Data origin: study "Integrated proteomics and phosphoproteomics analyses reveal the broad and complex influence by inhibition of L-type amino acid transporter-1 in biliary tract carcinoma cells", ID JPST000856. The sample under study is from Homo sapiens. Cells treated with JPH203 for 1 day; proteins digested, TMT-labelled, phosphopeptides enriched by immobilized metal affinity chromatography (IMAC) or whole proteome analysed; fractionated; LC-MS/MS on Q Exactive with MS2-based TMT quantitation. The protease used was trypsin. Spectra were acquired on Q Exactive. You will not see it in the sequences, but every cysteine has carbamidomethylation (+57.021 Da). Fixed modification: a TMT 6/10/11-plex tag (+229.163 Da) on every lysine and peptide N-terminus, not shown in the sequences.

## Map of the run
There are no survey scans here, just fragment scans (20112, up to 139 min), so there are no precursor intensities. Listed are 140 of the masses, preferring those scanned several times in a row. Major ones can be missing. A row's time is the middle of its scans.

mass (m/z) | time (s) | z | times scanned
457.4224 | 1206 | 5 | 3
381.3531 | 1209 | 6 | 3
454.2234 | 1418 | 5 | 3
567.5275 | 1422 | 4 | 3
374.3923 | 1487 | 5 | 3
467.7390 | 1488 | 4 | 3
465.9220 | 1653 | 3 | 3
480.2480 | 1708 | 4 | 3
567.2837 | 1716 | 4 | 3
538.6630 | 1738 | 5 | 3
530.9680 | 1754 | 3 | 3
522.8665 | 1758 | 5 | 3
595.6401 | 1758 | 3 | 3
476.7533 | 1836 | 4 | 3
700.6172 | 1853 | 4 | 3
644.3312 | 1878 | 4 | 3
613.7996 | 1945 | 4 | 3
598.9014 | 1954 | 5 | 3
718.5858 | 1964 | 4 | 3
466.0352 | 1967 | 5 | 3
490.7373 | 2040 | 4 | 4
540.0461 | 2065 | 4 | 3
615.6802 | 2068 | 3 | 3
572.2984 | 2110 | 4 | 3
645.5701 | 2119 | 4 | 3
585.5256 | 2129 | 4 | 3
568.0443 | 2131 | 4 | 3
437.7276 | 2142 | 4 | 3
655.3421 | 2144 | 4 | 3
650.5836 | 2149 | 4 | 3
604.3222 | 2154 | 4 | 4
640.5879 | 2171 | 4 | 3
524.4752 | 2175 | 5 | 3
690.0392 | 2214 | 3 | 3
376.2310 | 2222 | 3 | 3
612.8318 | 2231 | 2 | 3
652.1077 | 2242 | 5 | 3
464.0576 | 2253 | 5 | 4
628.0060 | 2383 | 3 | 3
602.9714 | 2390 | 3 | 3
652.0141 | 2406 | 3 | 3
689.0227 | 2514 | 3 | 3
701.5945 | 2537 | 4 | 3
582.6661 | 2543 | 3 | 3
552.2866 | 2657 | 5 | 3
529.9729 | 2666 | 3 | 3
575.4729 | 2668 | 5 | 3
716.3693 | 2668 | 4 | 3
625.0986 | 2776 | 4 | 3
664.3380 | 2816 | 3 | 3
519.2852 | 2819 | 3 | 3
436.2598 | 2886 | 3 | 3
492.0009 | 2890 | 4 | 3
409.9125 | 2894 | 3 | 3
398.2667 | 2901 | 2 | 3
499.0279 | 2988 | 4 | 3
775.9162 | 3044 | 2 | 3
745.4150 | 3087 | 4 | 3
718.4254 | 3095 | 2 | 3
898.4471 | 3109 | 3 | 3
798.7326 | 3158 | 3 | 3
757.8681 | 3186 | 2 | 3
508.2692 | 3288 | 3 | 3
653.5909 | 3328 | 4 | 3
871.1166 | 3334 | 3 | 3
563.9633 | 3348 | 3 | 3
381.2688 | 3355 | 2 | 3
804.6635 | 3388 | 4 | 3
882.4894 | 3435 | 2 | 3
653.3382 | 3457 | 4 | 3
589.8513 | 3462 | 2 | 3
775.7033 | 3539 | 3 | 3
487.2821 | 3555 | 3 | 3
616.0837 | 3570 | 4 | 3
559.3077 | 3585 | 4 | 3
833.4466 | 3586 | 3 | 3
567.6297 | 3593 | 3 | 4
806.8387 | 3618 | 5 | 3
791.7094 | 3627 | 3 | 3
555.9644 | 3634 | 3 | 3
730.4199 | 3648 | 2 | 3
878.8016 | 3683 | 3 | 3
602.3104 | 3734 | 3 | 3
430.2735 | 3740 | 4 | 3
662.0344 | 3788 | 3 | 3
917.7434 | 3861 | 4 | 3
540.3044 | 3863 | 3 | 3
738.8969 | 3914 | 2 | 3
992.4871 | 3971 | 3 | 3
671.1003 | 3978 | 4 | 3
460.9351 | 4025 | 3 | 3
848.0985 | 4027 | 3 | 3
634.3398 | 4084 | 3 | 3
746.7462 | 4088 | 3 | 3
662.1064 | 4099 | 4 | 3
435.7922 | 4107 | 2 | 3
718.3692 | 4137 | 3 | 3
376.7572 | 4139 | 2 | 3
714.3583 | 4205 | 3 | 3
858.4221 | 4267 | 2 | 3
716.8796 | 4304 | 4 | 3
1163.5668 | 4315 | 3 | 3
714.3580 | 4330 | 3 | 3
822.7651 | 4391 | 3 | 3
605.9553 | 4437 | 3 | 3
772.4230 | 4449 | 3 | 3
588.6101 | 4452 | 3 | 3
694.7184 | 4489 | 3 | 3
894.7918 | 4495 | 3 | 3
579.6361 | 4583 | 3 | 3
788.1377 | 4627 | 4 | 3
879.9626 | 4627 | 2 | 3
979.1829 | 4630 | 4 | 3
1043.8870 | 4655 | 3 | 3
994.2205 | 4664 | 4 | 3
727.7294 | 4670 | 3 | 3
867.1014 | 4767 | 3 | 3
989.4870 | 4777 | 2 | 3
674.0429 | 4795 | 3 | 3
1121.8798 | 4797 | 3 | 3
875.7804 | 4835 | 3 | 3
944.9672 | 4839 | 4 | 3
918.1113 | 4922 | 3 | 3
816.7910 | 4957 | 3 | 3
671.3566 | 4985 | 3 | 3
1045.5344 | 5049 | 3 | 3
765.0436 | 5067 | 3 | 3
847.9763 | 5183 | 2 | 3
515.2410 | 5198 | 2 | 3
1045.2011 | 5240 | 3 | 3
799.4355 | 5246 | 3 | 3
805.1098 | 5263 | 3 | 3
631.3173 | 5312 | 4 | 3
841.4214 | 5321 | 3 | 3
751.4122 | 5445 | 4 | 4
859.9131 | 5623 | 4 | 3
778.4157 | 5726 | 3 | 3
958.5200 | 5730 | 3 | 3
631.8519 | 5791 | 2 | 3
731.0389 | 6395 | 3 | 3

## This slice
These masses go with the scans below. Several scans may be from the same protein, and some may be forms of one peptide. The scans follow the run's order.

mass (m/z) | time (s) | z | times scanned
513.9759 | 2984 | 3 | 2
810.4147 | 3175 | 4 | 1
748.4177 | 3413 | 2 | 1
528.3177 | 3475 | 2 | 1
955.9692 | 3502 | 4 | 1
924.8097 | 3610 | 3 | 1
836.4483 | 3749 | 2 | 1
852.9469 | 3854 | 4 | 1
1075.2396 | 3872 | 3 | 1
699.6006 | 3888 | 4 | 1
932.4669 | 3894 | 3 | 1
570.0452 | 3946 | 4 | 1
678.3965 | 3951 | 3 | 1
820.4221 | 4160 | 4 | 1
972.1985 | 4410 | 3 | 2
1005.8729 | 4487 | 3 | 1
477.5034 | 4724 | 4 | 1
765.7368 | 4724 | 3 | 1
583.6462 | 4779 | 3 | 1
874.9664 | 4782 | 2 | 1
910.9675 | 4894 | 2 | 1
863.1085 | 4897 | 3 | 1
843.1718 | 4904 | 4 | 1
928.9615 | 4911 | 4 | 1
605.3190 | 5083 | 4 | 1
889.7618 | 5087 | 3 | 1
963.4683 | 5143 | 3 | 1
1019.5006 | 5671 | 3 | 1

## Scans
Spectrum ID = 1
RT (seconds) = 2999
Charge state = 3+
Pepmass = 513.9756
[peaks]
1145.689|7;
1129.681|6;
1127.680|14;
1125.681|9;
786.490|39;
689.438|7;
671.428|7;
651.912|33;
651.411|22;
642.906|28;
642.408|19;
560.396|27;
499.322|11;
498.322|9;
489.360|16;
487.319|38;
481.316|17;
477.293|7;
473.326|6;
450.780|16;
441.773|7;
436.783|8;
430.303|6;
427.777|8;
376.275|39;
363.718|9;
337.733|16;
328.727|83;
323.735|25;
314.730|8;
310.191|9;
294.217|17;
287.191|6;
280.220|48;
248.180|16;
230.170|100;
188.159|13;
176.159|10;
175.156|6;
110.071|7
Assignments: y1 (376.275), y2 (489.360), y3 (560.396), y4 (689.438), y5 (786.490), b1++ (294.217), y4-H2O (671.428), b2-H3PO4++ (328.727), b4-H3PO4++ (441.773), b5-H3PO4++ (477.293), parent-H3PO4+++ (481.316), cleaved tag (230.170)
Peptide call: KS[+79.9663]PEALK
Confidence in the match: near certain, 99%
Source protein: Histone acetyltransferase KAT6A (KAT6A, Q92794)

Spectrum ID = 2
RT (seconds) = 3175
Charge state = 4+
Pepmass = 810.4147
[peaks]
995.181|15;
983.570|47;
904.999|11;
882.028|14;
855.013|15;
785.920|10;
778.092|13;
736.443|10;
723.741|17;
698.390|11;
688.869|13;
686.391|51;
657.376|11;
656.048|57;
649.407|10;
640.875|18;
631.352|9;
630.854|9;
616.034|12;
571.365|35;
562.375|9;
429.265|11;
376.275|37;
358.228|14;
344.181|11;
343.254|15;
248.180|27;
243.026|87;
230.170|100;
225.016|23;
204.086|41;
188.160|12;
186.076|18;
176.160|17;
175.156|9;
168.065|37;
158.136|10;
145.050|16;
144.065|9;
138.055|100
Assignments: y1 (376.275), y3 (562.375), y4 (649.407), y5 (736.443), b1 (358.228), b2 (429.265), b4 (657.376), b7++ (630.854), cleaved tag (230.170), b7++ iso1 (631.352)
Peptide call: QAVEMKN[+0.9840]DKSEEEQS[+79.9663]SSSVK selected as M+1
Confidence in the match: toss-up, 55%
Lower-ranked matches: QAVEMKNDKSEEEQS[+79.9663]SSSVK selected as M+2 (long shot, 15%); QAVEMKNDKS[+79.9663]EEEQSSSSVK selected as M+2 (long shot, 10%)
Source protein: Heterogeneous nuclear ribonucleoproteins C1/C2 (HNRNPC, P07910)

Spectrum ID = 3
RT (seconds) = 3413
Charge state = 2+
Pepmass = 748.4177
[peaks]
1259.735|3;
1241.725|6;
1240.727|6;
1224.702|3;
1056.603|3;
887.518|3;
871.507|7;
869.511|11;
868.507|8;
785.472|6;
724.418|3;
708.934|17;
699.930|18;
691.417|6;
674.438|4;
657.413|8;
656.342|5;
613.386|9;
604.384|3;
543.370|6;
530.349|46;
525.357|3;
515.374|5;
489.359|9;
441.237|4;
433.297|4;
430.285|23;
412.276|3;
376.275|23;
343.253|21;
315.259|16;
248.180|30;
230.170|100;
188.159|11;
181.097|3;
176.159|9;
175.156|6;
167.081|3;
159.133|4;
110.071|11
Assignments: y1 (376.275), y2 (433.297), y3 (530.349), b1 (343.253), b2 (430.285), b3 (543.370), b4 (657.413), b5 (785.472), y4-H3PO4 (613.386), b2-H2O (412.276), b3-H2O (525.357), b6-H3PO4 (868.507), a1 (315.259), a3 (515.374), cleaved tag (230.170)
Peptide call: ISINQT[+79.9663]PGK
Confidence in the match: near certain, 99%
Source protein: LIM domain only protein 7 (LMO7, Q8WWI1)

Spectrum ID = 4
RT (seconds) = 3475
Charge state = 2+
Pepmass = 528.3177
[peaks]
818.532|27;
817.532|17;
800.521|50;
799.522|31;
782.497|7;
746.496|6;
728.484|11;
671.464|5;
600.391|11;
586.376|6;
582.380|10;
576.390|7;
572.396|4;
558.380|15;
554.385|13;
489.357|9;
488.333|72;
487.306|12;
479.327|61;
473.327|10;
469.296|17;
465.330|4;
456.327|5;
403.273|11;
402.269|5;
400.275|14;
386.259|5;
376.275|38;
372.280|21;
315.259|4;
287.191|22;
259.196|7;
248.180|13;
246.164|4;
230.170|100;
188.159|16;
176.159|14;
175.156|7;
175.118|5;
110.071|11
Assignments: none
Peptide call: unknown

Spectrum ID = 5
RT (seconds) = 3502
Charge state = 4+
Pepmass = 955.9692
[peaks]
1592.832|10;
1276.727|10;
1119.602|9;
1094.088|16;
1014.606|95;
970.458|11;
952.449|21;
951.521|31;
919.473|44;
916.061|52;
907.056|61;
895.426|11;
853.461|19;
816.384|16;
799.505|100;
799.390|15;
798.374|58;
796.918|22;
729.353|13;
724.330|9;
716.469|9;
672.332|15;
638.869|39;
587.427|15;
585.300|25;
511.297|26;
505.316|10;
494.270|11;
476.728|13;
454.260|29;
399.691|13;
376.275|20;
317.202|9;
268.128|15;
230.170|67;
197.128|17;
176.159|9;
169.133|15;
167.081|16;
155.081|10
Assignments: y1 (376.275), y2 (505.316), y6 (919.473), y7 (1276.727), y7++ (638.869), y11 (1592.832), y11++ (796.918), y12++ (853.461), y14++ (951.521), y17++ (1094.088), b1 (317.202), b2 (454.260), b3 (585.300), b4 (672.332), b5 (729.353), b6-H3PO4 (798.374), b6-H3PO4++ (399.691), b7-H3PO4 (895.426), b8-H3PO4 (952.449), b8-H3PO4++ (476.728), internal PG (155.081), internal PV-CO (169.133), internal PV (197.128), cleaved tag (230.170)
Peptide call: SHMSGS[+79.9663]PGPGGSNTAPSTPVIGGSDKPGMEEK
Confidence in the match: toss-up, 40%
Lower-ranked matches: SHMSGSPGPGGS[+79.9663]NTAPSTPVIGGSDKPGMEEK (long shot, 30%); SHMSGSPGPGGSNT[+79.9663]APSTPVIGGSDKPGMEEK (long shot, 20%); SHMSGSPGPGGSNTAPST[+79.9663]PVIGGSDKPGMEEK (long shot, 5%)
Source protein: Extended synaptotagmin-2 (ESYT2, A0FGR8)

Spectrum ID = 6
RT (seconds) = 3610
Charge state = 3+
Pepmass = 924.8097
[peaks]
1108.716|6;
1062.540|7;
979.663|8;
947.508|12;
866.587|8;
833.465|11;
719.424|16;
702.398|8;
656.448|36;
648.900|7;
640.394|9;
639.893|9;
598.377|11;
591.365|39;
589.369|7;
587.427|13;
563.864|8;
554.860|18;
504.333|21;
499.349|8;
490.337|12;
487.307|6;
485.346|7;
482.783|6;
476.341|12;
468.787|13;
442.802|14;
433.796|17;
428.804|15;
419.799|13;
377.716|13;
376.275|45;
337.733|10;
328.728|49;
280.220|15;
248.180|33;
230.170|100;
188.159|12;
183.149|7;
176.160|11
Assignments: y1 (376.275), y2 (504.333), y3 (591.365), y4 (719.424), y5 (833.465), y6 (947.508), y7 (1062.540), b1 (587.427), b2++ (377.716), b4++ (482.783), y2-NH3 (487.307), y4-NH3 (702.398), b2-H3PO4 (656.448), b2-H3PO4++ (328.728), b4-H3PO4 (866.587), b4-H3PO4++ (433.796), b5-H3PO4 (979.663), b5-H3PO4++ (490.337), b6-H3PO4 (1108.716), b6-H3PO4++ (554.860), b7-H3PO4++ (598.377), b8-H3PO4++ (648.900), cleaved tag (230.170)
Peptide call: KS[+79.9663]PLIESTANMDNNQSQK
Confidence in the match: near certain, 99%
Source protein: Protein phosphatase 1 regulatory subunit 12A (PPP1R12A, O14974)

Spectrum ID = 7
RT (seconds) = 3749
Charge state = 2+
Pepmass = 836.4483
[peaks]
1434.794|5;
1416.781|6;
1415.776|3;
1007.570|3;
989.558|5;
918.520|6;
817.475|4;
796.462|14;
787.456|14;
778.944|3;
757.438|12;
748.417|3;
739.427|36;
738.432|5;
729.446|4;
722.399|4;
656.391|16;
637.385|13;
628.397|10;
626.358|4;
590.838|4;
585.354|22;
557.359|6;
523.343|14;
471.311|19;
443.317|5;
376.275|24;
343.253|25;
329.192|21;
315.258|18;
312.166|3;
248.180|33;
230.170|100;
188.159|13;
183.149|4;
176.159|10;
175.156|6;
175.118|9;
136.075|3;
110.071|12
Assignments: y1 (376.275), y2 (523.343), y3 (637.385), y4 (738.432), b1 (343.253), b2 (471.311), b3 (585.354), b4 (656.391), y5-H2O (817.475), y6-H3PO4 (918.520), y7-H3PO4 (989.558), b5-H3PO4 (739.427), a1 (315.258), a2 (443.317), a3 (557.359), a4 (628.397), parent-H3PO4++ (787.456), cleaved tag (230.170)
Peptide call: LQNAT[+79.9663]PTNFK
Confidence in the match: likely, 65%
Lower-ranked matches: LQNATPT[+79.9663]NFK (long shot, 30%)
Source protein: Testis-expressed protein 10 (TEX10, Q9NXF1)

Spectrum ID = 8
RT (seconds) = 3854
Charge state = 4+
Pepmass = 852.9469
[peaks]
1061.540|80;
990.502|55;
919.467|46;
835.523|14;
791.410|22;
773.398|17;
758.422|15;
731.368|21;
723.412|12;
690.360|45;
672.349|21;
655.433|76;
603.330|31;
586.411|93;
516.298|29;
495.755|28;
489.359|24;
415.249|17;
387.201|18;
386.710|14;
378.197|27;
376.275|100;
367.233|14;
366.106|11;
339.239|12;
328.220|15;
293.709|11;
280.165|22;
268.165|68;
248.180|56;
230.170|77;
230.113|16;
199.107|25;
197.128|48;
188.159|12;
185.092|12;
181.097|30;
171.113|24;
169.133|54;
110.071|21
Assignments: y1 (376.275), y2 (489.359), y3 (586.411), y3++ (293.709), b2 (415.249), b3 (516.298), b4 (603.330), b5 (690.360), b6 (791.410), b7 (919.467), b8 (990.502), b9 (1061.540), y4-H3PO4 (655.433), y4-H3PO4++ (328.220), b5-H2O (672.349), b6-H2O (773.398), internal PV-CO (169.133), internal VA (171.113), internal TP-H2O (181.097), internal PV (197.128), internal TP (199.107), internal TQ (230.113), internal APV (268.165), internal PTS[+79.9663] (366.106), internal PVAV (367.233), cleaved tag (230.170)
Peptide call: ANTSSTQAAPVAVTTPTVSSGQATPTS[+79.9663]PIK
Confidence in the match: very likely, 90%
Source protein: Protein phosphatase 1 regulatory subunit 12A (PPP1R12A, O14974)

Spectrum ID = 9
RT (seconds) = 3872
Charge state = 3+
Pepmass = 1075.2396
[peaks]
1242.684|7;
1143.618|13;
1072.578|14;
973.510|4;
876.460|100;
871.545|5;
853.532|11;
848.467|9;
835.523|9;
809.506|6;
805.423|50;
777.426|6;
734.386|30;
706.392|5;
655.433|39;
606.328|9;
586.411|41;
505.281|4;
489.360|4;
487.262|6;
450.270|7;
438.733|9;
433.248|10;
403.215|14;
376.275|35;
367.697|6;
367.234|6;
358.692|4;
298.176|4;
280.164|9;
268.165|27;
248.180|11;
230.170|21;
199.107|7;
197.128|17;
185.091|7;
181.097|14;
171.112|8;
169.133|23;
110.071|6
Relative to scan 8, the neutral mass is about 185.06 Da lighter. The peaks in common include scan 8's y1, y2 and y3. Moved by the same mass: scan 8's b8 to 805.423 (b6 here), b9 to 876.460 (b7 here).
Assignments: y1 (376.275), y2 (489.360), y3 (586.411), b3 (505.281), b4 (606.328), b5 (734.386), b6 (805.423), b7 (876.460), b8 (973.510), b9 (1072.578), b10 (1143.618), b11 (1242.684), y4-H3PO4 (655.433), y6-H3PO4 (853.532), a5 (706.392), a6 (777.426), a7 (848.467), internal PV-CO (169.133), internal VA (171.112), internal TP-H2O (181.097), internal PV (197.128), internal TP (199.107), internal APV (268.165), internal PTV-H2O (280.164), internal PTV (298.176), internal PVAV (367.234), cleaved tag (230.170)
Peptide call: TSSTQAAPVAVTTPTVSSGQATPTS[+79.9663]PIK
Confidence in the match: toss-up, 50%
Lower-ranked matches: TSSTQAAPVAVTTPTVSSGQAT[+79.9663]PTSPIK (long shot, 20%); TSSTQAAPVAVTT[+79.9663]PTVSSGQATPTSPIK (long shot, 15%)
Source protein: Protein phosphatase 1 regulatory subunit 12A (PPP1R12A, O14974)

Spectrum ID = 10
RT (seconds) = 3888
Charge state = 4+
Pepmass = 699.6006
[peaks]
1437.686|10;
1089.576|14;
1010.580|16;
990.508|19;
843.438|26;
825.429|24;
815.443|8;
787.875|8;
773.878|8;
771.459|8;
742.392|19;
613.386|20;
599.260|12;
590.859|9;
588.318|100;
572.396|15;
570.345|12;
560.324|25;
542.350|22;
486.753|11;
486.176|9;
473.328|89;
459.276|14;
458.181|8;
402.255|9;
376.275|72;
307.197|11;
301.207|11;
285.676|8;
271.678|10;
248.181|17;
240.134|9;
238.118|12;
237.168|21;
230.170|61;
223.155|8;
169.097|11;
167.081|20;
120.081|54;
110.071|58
Assignments: y1 (376.275), y2 (473.328), y2++ (237.168), b1 (301.207), b2 (402.255), b3 (459.276), b4 (588.318), b6 (742.392), b7 (843.438), b8 (990.508), b9 (1089.576), b12 (1437.686), b13++ (787.875), y3-H3PO4 (542.350), y3-H3PO4++ (271.678), y4-H3PO4 (613.386), y4-H3PO4++ (307.197), y6-H3PO4 (771.459), y9-H3PO4 (1010.580), b7-H2O (825.429), a4 (560.324), a7 (815.443), internal PA (169.097), internal PAA (240.134), internal CTSH (486.176), imm H (110.071), imm F (120.081), cleaved tag (230.170)
Peptide call: ATGEPGTFVCTSHLPAAASAS[+79.9663]PK
Confidence in the match: near certain, 99%
Source protein: MICAL-like protein 2 (MICALL2, Q8IY33)

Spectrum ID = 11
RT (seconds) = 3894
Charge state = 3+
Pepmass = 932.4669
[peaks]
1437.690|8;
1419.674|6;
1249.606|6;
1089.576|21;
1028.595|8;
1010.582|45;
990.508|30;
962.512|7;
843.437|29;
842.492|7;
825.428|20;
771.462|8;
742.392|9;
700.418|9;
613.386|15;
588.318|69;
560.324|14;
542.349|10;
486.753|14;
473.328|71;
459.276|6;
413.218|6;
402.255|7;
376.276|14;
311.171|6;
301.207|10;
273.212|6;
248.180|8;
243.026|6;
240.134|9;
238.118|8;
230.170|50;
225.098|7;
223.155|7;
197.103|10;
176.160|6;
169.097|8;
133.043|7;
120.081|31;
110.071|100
Same neutral mass as scan 10, at another charge and at about the same time. Shared peaks include scan 10's b4, b6, b7, b8, b9, b12, y1 and y2.
Assignments: y1 (376.276), y2 (473.328), b1 (301.207), b2 (402.255), b3 (459.276), b4 (588.318), b6 (742.392), b7 (843.437), b8 (990.508), b9 (1089.576), b10 (1249.606), b12 (1437.690), y3-H3PO4 (542.349), y4-H3PO4 (613.386), y5-H3PO4 (700.418), y6-H3PO4 (771.462), y7-H3PO4 (842.492), y9-H3PO4 (1010.582), b7-H2O (825.428), b12-H2O (1419.674), a1 (273.212), a4 (560.324), a8 (962.512), internal PA (169.097), internal SH-CO (197.103), internal SH (225.098), internal PAA (240.134), internal PAAA (311.171), imm H (110.071), imm F (120.081), imm C(cam) (133.043), cleaved tag (230.170)
Peptide call: ATGEPGTFVCTSHLPAAASAS[+79.9663]PK
Confidence in the match: near certain, 98%
Source protein: MICAL-like protein 2 (MICALL2, Q8IY33)

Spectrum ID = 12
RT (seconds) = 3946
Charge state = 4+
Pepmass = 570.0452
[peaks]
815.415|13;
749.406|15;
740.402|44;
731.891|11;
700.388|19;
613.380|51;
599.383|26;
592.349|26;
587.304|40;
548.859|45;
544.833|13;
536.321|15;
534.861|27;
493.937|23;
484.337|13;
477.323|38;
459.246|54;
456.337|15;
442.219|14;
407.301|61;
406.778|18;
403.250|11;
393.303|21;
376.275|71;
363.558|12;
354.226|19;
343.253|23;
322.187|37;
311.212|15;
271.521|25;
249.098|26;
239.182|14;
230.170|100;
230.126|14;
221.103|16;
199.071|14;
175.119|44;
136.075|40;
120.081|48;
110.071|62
Assignments: y1 (175.119), y2 (322.187), y3 (459.246), y3++ (230.126), y4 (587.304), y5 (700.388), y6 (815.415), y3-NH3 (442.219), b3-H3PO4++ (406.778), b5-H3PO4++ (544.833), b8-H3PO4++ (740.402), imm H (110.071), imm F (120.081), cleaved tag (230.170)
Peptide call: RKS[+79.9663]FEFEDIQHFR
Confidence in the match: near certain, 99%
Source protein: DENN domain-containing protein 2C (DENND2C, Q68D51)

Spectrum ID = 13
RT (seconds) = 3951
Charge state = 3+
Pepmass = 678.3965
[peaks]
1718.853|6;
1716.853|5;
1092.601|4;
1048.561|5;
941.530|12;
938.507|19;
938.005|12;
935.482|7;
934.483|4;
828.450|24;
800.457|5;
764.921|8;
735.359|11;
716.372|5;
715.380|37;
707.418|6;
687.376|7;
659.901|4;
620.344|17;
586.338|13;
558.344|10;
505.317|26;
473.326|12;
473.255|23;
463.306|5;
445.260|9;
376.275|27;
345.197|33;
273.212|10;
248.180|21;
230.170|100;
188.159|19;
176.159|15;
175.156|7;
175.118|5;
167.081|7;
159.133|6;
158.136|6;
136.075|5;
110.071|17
Assignments: y1 (376.275), y2 (505.317), y3 (620.344), y7++ (659.901), b1 (345.197), b2 (473.255), b3 (586.338), b4 (715.380), b8++ (707.418), a2 (445.260), a3 (558.344), cleaved tag (230.170)
Peptide call: DQLELIKDDEK
Confidence in the match: near certain, 99%
Source protein: Heterogeneous nuclear ribonucleoproteins C1/C2 (HNRNPC, P07910) (or a close relative)

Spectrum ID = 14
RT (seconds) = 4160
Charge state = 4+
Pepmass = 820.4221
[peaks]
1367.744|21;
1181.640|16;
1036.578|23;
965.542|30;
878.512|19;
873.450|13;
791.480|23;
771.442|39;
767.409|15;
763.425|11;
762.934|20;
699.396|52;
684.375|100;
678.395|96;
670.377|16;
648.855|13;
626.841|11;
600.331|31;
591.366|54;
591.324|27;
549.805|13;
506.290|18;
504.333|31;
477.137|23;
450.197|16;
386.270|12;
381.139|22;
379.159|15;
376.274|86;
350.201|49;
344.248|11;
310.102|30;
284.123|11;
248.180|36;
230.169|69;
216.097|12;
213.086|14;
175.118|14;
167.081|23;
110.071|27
Assignments: y1 (376.274), y2 (504.333), y3 (591.366), y4 (678.395), y5 (791.480), y6 (878.512), y7 (965.542), y8 (1036.578), b1 (386.270), b4 (699.396), b4++ (350.201), b7++ (506.290), b8++ (549.805), b9++ (600.331), b10++ (648.855), b11 (1367.744), b11++ (684.375), b9-H2O (1181.640), b9-H2O++ (591.324), b13-H3PO4++ (767.409), b15-H3PO4++ (873.450), internal PN[+0.9840] (213.086), internal SQ (216.097), internal PDA (284.123), internal PS[+79.9663]PD (477.137), cleaved tag (230.169)
Peptide call: RTPN[+0.9840]NVVSTPAPS[+79.9663]PDASQLASSLSSQK
Confidence in the match: very likely, 90%
Source protein: LIM domain only protein 7 (LMO7, Q8WWI1)

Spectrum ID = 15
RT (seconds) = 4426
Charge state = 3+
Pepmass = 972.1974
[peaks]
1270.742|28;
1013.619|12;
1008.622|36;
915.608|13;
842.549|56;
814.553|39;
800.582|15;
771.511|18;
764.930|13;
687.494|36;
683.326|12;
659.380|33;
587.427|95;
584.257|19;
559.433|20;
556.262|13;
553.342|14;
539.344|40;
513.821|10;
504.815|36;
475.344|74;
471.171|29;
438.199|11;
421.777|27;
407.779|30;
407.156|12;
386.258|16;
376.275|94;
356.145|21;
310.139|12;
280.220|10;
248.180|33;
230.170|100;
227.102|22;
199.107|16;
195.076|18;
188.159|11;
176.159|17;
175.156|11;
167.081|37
Assignments: y1 (376.275), y2 (475.344), y4 (687.494), y5 (800.582), y6 (915.608), y9 (1270.742), b1 (587.427), b3 (771.511), b3++ (386.258), b4 (842.549), b4++ (421.777), y7-H2O++ (513.821), b6-H3PO4 (1008.622), b6-H3PO4++ (504.815), b7-H3PO4++ (553.342), b9-H3PO4++ (659.380), a1 (559.433), a4 (814.553), internal TP (199.107), internal PE (227.102), internal PPD (310.139), internal PEE (356.145), internal PPDQ (438.199), internal PEED (471.171), internal PEEDL (584.257), internal PEEDLV (683.326), cleaved tag (230.170)
Peptide call: KPSAPS[+79.9663]PPDQTPEEDLVIVK
Confidence in the match: near certain, 99%
Source protein: Zinc finger protein with KRAB and SCAN domains 8 (ZKSCAN8, Q15776)

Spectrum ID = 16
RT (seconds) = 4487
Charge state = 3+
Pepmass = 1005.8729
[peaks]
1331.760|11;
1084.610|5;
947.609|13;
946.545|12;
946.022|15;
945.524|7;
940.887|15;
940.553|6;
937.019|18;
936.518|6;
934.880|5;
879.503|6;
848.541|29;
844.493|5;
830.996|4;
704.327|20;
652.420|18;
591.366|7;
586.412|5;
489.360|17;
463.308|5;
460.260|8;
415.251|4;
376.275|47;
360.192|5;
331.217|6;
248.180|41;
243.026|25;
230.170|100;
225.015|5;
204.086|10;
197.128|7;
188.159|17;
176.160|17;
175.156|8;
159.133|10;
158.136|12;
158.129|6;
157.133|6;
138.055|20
Assignments: y1 (376.275), y2 (489.360), y3 (652.420), y5 (848.541), y6 (947.609), b1 (331.217), b2 (460.260), b4 (704.327), b9-H3PO4++ (844.493), internal PVY (360.192), cleaved tag (230.170)
Peptide call: TEEDS[+79.9663]KSIKS[+79.9663]DVPVYLK selected as M+1
Confidence in the match: toss-up, 50%
Lower-ranked matches: TEEDSKS[+79.9663]IKS[+79.9663]DVPVYLK selected as M+1 (toss-up, 40%); TEEDS[+79.9663]KS[+79.9663]IKSDVPVYLK selected as M+1 (long shot, 5%)
Source protein: Centrosomal protein of 170 kDa (CEP170, Q5SW79)

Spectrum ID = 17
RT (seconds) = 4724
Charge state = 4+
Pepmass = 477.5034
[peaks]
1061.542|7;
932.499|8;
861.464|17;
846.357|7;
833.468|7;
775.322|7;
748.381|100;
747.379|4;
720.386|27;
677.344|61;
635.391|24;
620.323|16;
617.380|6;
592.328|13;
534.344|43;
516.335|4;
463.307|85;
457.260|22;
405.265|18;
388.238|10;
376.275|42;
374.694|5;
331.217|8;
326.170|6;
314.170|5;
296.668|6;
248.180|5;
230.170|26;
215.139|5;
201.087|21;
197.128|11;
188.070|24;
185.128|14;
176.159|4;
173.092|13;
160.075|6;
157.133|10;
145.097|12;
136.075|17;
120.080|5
Assignments: y1 (376.275), y2 (463.307), y3 (534.344), y4 (635.391), b1 (331.217), b2 (388.238), b5 (775.322), b6 (846.357), y3-H2O (516.335), y4-H2O (617.380), b3-H3PO4 (457.260), b4-H3PO4 (620.323), b5-H3PO4 (677.344), b6-H3PO4 (748.381), b7-H3PO4 (861.464), b8-H3PO4 (932.499), b9-H3PO4 (1061.542), internal TA-CO (145.097), internal AL-CO (157.133), internal TA (173.092), internal AL (185.128), internal IT-H2O (197.128), internal AE (201.087), internal IT (215.139), internal LAE (314.170), imm Y (136.075), cleaved tag (230.170)
Peptide call: TGS[+79.9663]YGALAEITASK
Confidence in the match: near certain, 99%
Source protein: Protein phosphatase 1 regulatory subunit 12A (PPP1R12A, O14974)

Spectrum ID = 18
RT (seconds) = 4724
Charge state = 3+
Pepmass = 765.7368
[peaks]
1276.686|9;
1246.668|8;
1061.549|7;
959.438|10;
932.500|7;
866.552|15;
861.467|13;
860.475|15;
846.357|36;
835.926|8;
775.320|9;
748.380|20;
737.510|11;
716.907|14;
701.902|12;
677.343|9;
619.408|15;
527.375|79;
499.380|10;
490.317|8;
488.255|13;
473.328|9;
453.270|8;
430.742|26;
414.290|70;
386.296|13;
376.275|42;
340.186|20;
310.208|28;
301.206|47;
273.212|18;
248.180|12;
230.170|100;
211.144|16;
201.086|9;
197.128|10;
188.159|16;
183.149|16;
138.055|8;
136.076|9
Assignments: y1 (376.275), y3 (619.408), y3++ (310.208), b1 (301.206), b2 (414.290), b3 (527.375), b5 (737.510), b6 (866.552), y6-H3PO4 (860.475), y6-H3PO4++ (430.742), y7-H3PO4++ (488.255), y13-H3PO4++ (835.926), a1 (273.212), a2 (386.296), a3 (499.380), internal LP-CO (183.149), internal LP (211.144), internal PLE (340.186), internal LPLE (453.270), cleaved tag (230.170)
Peptide call: ALLPLELQDDGS[+79.9663]DSRK
Confidence in the match: near certain, 99%
Source protein: Vacuolar protein sorting-associated protein 72 homolog (VPS72, Q15906)

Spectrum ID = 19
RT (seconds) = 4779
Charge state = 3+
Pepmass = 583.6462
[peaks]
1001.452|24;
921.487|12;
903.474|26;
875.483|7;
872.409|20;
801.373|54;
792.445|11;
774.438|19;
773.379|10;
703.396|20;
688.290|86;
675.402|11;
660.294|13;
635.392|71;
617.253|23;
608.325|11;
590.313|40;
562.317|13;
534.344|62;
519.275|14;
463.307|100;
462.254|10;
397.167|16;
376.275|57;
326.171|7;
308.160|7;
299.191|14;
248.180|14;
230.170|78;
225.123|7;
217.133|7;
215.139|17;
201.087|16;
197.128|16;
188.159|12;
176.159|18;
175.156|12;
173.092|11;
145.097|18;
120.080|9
Against scan 17, this peptide measures about 158.07 Da lighter. The peaks in common include that scan's y1, y2, y3 and y4. Moved by the same mass: that scan's b5 to 617.253 (b3 here), b6 to 688.290 (b4 here).
Assignments: y1 (376.275), y2 (463.307), y3 (534.344), y4 (635.392), b1 (397.167), b3 (617.253), b4 (688.290), b5 (801.373), b6 (872.409), b7 (1001.452), b2-H3PO4 (462.254), b3-H3PO4 (519.275), b4-H3PO4 (590.313), b5-H3PO4 (703.396), b6-H3PO4 (774.438), b7-H3PO4 (903.474), a4 (660.294), a5 (773.379), internal TA-CO (145.097), internal TA (173.092), internal IT-H2O (197.128), internal AE (201.087), internal IT (215.139), cleaved tag (230.170)
Peptide call: S[+79.9663]YGALAEITASK
Confidence in the match: near certain, 99%
Source protein: Protein phosphatase 1 regulatory subunit 12A (PPP1R12A, O14974)

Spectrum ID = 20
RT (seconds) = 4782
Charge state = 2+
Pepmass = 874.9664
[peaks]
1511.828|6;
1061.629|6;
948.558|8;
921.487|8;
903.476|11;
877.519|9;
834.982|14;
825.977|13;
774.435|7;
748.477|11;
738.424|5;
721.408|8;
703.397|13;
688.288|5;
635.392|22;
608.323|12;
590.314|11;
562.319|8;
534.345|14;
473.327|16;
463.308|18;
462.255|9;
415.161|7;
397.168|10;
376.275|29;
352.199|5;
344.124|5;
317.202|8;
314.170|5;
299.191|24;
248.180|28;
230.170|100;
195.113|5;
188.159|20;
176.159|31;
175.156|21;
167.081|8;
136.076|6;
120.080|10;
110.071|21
Same neutral mass as scan 19, at another charge and at about the same time. The peaks in common include that scan's b1, b4, y1, y2, y3 and y4.
Assignments: y1 (376.275), y2 (463.308), y3 (534.345), y4 (635.392), y5 (748.477), y6 (877.519), y7 (948.558), b1 (397.168), b4 (688.288), b2-H3PO4 (462.255), b4-H3PO4 (590.314), b5-H3PO4 (703.397), b6-H3PO4 (774.435), b7-H3PO4 (903.476), parent-H3PO4++ (825.977), internal LAE (314.170), imm Y (136.076), cleaved tag (230.170)
Peptide call: S[+79.9663]YGALAEITASK
Confidence in the match: near certain, 99%
Source protein: Protein phosphatase 1 regulatory subunit 12A (PPP1R12A, O14974)

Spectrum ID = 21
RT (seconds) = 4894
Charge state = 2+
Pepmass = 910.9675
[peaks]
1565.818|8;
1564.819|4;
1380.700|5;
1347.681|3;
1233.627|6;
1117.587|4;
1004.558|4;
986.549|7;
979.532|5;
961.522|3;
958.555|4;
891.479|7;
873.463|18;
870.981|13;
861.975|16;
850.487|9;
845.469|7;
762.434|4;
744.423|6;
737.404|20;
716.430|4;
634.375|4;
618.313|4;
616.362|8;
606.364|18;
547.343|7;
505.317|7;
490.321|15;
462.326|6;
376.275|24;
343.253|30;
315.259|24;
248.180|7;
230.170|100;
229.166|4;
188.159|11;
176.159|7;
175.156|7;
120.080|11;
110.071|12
Assignments: y1 (376.275), y2 (505.317), y3 (606.364), y4 (737.404), y5 (850.487), y6 (979.532), b1 (343.253), b2 (490.321), b3 (547.343), y6-H2O (961.522), y9-H3PO4 (1233.627), y10-H3PO4 (1380.700), b4-H3PO4 (616.362), b5-H3PO4 (744.423), b6-H3PO4 (873.463), b7-H3PO4 (986.549), b8-H3PO4 (1117.587), b10-H3PO4 (1347.681), a1 (315.259), a2 (462.326), parent-H3PO4++ (861.975), imm F (120.080), cleaved tag (230.170)
Peptide call: LFGS[+79.9663]QEIMTEK
Confidence in the match: near certain, 99%
Source protein: Histone acetyltransferase KAT6A (KAT6A, Q92794)

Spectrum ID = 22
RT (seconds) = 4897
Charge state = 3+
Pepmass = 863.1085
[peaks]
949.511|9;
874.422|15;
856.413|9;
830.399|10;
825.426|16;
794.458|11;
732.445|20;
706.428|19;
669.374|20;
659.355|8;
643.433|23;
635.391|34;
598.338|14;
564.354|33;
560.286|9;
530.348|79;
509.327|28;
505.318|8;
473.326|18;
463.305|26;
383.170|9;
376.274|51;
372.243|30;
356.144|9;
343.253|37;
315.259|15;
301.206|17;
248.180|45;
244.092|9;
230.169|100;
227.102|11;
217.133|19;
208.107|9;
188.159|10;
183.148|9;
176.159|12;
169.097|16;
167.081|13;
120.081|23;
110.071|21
Assignments: y1 (376.274), y2 (463.305), y3 (564.354), y4 (635.391), y5 (706.428), y7 (949.511), b1 (343.253), b3-H3PO4 (509.327), b6-H3PO4 (794.458), b6-H2O (874.422), a1 (315.259), imm F (120.081), cleaved tag (230.169)
Peptide call: LPS[+79.9663]PTSPFSSLSQDQAATSK
Confidence in the match: likely, 80%
Lower-ranked matches: LPSPTS[+79.9663]PFSSLSQDQAATSK (long shot, 5%)
Source protein: LIM domain only protein 7 (LMO7, Q8WWI1)

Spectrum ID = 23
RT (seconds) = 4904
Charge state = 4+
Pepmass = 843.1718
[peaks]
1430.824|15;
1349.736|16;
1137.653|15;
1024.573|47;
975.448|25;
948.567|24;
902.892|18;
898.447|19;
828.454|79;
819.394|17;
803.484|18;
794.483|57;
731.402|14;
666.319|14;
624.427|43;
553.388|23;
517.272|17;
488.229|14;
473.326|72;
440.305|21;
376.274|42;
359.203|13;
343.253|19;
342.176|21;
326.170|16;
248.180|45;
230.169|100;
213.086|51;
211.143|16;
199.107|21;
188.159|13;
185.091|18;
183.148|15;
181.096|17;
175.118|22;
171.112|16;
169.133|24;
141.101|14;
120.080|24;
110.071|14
Assignments: y1 (175.118), y3 (359.203), y5 (517.272), y7 (731.402), y8 (828.454), y10 (1024.573), y11 (1137.653), y13 (1349.736), y3-NH3 (342.176), b12-H3PO4++ (819.394), b13-H2O++ (902.892), internal PDL (326.170), imm F (120.080), cleaved tag (230.169)
Peptide call: RRSQFFEQ[+0.9840]GS[+79.9663]SDSVVPDLPVPTISAPSR
Confidence in the match: long shot, 25%
Lower-ranked matches: RRSQ[+0.9840]FFEQGS[+79.9663]SDSVVPDLPVPTISAPSR (long shot, 25%); RRSQFFEQGSSDS[+79.9663]VVPDLPVPTISAPSR selected as M+1 (long shot, 15%); RRSQFFEQGSS[+79.9663]DSVVPDLPVPTISAPSR selected as M+1 (long shot, 10%)
Source protein: LIM domain only protein 7 (LMO7, Q8WWI1), if the peptide is right

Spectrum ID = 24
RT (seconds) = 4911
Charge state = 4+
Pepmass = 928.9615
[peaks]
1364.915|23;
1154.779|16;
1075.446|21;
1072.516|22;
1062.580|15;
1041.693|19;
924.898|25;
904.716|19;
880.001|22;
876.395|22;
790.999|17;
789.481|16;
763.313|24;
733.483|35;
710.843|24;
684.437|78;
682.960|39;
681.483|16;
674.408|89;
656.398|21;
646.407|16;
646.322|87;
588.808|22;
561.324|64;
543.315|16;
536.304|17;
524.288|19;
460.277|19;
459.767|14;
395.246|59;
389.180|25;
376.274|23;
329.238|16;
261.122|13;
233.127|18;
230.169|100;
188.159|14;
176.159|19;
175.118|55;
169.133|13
Assignments: y1 (175.118), y6 (684.437), y7 (1041.693), y8 (1154.779), y10 (1364.915), y10++ (682.960), y11++ (733.483), y12++ (790.999), b3 (789.481), b3++ (395.246), b4++ (459.767), b5++ (524.288), b6++ (588.808), b7++ (646.322), b8++ (710.843), b12-H3PO4++ (924.898), b15-H3PO4++ (1075.446), internal PILK (681.483), cleaved tag (230.169)
Peptide call: SKDEEEDEES[+79.9663]DDADDTPILKPVSLLR
Confidence in the match: near certain, 98%
Source protein: Histone acetyltransferase KAT6A (KAT6A, Q92794)

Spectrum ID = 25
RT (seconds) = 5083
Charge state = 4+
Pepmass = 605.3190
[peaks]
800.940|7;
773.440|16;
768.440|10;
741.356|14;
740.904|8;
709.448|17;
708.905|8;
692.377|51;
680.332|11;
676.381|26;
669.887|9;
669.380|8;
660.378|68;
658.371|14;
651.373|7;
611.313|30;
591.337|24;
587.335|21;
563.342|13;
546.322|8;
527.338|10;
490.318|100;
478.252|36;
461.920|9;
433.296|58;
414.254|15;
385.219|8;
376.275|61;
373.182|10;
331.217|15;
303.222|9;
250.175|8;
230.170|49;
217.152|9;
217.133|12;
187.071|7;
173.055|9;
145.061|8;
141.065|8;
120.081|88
Assignments: y1 (376.275), y2 (433.296), y2++ (217.152), y8++ (611.313), b2 (490.318), imm F (120.081), cleaved tag (230.170)
Peptide call: IFHIVENDLY[+79.9663]IDFGGK
Confidence in the match: toss-up, 45%
Source protein: Small ribosomal subunit protein bS1m (MRPS28, Q9Y2Q9), if the peptide is right

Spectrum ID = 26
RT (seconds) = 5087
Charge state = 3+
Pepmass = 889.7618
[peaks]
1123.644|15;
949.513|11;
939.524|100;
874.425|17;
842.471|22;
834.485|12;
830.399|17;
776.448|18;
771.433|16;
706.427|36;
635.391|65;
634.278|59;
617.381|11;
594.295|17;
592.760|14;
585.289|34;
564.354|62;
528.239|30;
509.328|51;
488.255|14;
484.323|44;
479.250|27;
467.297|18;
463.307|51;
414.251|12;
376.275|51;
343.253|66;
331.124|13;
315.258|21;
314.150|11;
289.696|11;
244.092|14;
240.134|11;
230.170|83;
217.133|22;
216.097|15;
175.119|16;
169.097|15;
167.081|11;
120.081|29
Assignments: y1 (376.275), y2 (463.307), y3 (564.354), y4 (635.391), y5 (706.427), y6 (834.485), y7 (949.513), b1 (343.253), y4-H2O (617.381), b3-H3PO4 (509.328), b6-H3PO4 (874.425), a1 (315.258), internal SQ (216.097), internal QD (244.092), internal SQD (331.124), imm F (120.081), cleaved tag (230.170)
Peptide call: LPS[+79.9663]PTS[+79.9663]PFSSLSQDQAATSK
Confidence in the match: likely, 75%
Lower-ranked matches: LPS[+79.9663]PT[+79.9663]SPFSSLSQDQAATSK (long shot, 15%)
Source protein: LIM domain only protein 7 (LMO7, Q8WWI1)

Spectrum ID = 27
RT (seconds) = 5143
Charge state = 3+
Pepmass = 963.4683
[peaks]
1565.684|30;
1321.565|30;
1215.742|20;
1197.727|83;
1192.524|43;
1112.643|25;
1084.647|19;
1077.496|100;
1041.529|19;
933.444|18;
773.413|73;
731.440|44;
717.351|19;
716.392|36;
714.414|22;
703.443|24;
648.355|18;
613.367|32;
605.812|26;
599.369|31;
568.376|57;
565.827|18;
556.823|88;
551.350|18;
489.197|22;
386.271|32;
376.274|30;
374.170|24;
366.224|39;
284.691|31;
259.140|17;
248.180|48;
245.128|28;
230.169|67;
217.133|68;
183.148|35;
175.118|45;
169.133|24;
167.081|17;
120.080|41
Assignments: y1 (175.118), y6 (716.392), y7 (773.413), y8 (933.444), y10 (1077.496), y11 (1192.524), y12 (1321.565), y14 (1565.684), b1 (386.271), b9++ (605.812), y2-NH3 (259.140), b3-H3PO4 (568.376), b3-H3PO4++ (284.691), b4-H3PO4 (731.440), b4-H3PO4++ (366.224), b9-H3PO4 (1112.643), b9-H3PO4++ (556.823), b10-H3PO4++ (613.367), internal PF-CO (217.133), internal PF (245.128), internal PFE (374.170), internal PFED (489.197), imm F (120.080), cleaved tag (230.169)
Peptide call: RLS[+79.9663]YPLGGGLPFEDGSCGPETLTR
Confidence in the match: near certain, 99%
Source protein: WD repeat-containing protein 81 (WDR81, Q562E7)

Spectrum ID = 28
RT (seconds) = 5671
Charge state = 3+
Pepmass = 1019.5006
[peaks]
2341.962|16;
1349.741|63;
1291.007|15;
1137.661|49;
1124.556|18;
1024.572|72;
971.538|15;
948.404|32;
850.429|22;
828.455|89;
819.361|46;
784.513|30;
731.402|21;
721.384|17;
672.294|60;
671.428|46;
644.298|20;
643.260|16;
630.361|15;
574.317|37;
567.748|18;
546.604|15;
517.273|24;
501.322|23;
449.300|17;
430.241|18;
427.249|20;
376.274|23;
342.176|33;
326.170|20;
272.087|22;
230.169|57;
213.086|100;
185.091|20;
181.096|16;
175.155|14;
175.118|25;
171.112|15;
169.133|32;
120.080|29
Assignments: y1 (175.118), y4 (430.241), y5 (517.273), y6 (630.361), y7 (731.402), y8 (828.455), y10 (1024.572), y11 (1137.661), y13 (1349.741), b3 (672.294), b4 (819.361), b5 (948.404), y3-NH3 (342.176), b2-H3PO4 (427.249), b3-H3PO4 (574.317), b4-H3PO4 (721.384), b5-H3PO4 (850.429), a3 (644.298), internal PS (185.091), internal PD (213.086), internal PDL (326.170), imm F (120.080), cleaved tag (230.169)
Peptide call: S[+79.9663]QFFEQGSSDSVVPDLPVPTISAPSR
Confidence in the match: near certain, 99%
Source protein: LIM domain only protein 7 (LMO7, Q8WWI1)

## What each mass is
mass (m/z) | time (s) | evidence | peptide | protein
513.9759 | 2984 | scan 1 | KS[+79.9663]PEALK | KAT6A
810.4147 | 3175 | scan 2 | QAVEMKN[+0.9840]DKSEEEQS[+79.9663]SSSVK selected as M+1 (modification uncertain) | HNRNPC
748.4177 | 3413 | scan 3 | ISINQT[+79.9663]PGK | LMO7
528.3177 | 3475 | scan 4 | unknown | -
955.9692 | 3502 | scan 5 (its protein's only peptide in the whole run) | SHMSGS[+79.9663]PGPGGSNTAPSTPVIGGSDKPGMEEK (site uncertain) | ESYT2 (rests on one peptide)
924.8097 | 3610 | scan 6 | KS[+79.9663]PLIESTANMDNNQSQK | PPP1R12A
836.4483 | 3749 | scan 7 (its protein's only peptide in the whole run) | LQNAT[+79.9663]PTNFK (site uncertain) | TEX10 (rests on one peptide)
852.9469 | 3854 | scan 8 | ANTSSTQAAPVAVTTPTVSSGQATPTS[+79.9663]PIK | PPP1R12A
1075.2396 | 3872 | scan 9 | TSSTQAAPVAVTTPTVSSGQATPTS[+79.9663]PIK (site uncertain) | PPP1R12A
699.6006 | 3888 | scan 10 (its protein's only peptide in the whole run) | ATGEPGTFVCTSHLPAAASAS[+79.9663]PK | MICALL2 (rests on one peptide)
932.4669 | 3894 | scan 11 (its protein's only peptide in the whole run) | ATGEPGTFVCTSHLPAAASAS[+79.9663]PK | MICALL2 (rests on one peptide)
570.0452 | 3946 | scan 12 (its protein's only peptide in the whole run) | RKS[+79.9663]FEFEDIQHFR | DENND2C (rests on one peptide)
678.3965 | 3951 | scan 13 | DQLELIKDDEK | HNRNPC (or a close relative)
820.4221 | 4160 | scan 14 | RTPN[+0.9840]NVVSTPAPS[+79.9663]PDASQLASSLSSQK | LMO7
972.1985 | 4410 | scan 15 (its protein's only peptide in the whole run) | KPSAPS[+79.9663]PPDQTPEEDLVIVK | ZKSCAN8 (rests on one peptide)
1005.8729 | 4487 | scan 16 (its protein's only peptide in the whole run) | TEEDS[+79.9663]KSIKS[+79.9663]DVPVYLK selected as M+1 (site uncertain) | CEP170 (rests on one peptide)
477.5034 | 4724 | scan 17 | TGS[+79.9663]YGALAEITASK | PPP1R12A
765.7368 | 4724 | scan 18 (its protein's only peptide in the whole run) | ALLPLELQDDGS[+79.9663]DSRK | VPS72 (rests on one peptide)
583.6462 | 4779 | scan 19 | S[+79.9663]YGALAEITASK | PPP1R12A
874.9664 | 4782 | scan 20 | S[+79.9663]YGALAEITASK | PPP1R12A
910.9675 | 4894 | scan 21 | LFGS[+79.9663]QEIMTEK | KAT6A
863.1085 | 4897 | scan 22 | LPS[+79.9663]PTSPFSSLSQDQAATSK (site uncertain) | LMO7
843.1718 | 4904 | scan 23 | RRSQFFEQ[+0.9840]GS[+79.9663]SDSVVPDLPVPTISAPSR (only a guess) | LMO7, if the peptide is right
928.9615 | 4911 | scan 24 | SKDEEEDEES[+79.9663]DDADDTPILKPVSLLR | KAT6A
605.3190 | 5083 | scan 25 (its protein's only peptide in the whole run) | IFHIVENDLY[+79.9663]IDFGGK (only a guess) | MRPS28, if the peptide is right (rests on one peptide)
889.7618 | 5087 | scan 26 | LPS[+79.9663]PTS[+79.9663]PFSSLSQDQAATSK (site uncertain) | LMO7
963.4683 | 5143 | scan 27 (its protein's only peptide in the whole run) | RLS[+79.9663]YPLGGGLPFEDGSCGPETLTR | WDR81 (rests on one peptide)
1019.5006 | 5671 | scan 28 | S[+79.9663]QFFEQGSSDSVVPDLPVPTISAPSR | LMO7

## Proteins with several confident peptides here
- Scans 1, 21 and 24: 3 peptides of Histone acetyltransferase KAT6A (KAT6A, Q92794). These scans cover residues 470-480, 953-959 and 1104-1129 of its 2004 residues.
- Scans 2 and 13: 2 peptides of Heterogeneous nuclear ribonucleoproteins C1/C2 (HNRNPC, P07910). These scans cover residues 224-243 and 278-288 of its 306 residues. 1 of the peptides could also come from a close relative.
- Scans 3, 14, 22, 26 and 28: 4 peptides of LIM domain only protein 7 (LMO7, Q8WWI1). These scans cover residues 948-974, 986-1005, 1043-1051 and 1197-1222 of its 1683 residues. Scan 23 may belong here too.
- Scans 6, 8, 9, 17, 19 and 20: 5 peptides of Protein phosphatase 1 regulatory subunit 12A (PPP1R12A, O14974). These scans cover residues 298-315, 383-412 and 443-456 of its 1030 residues.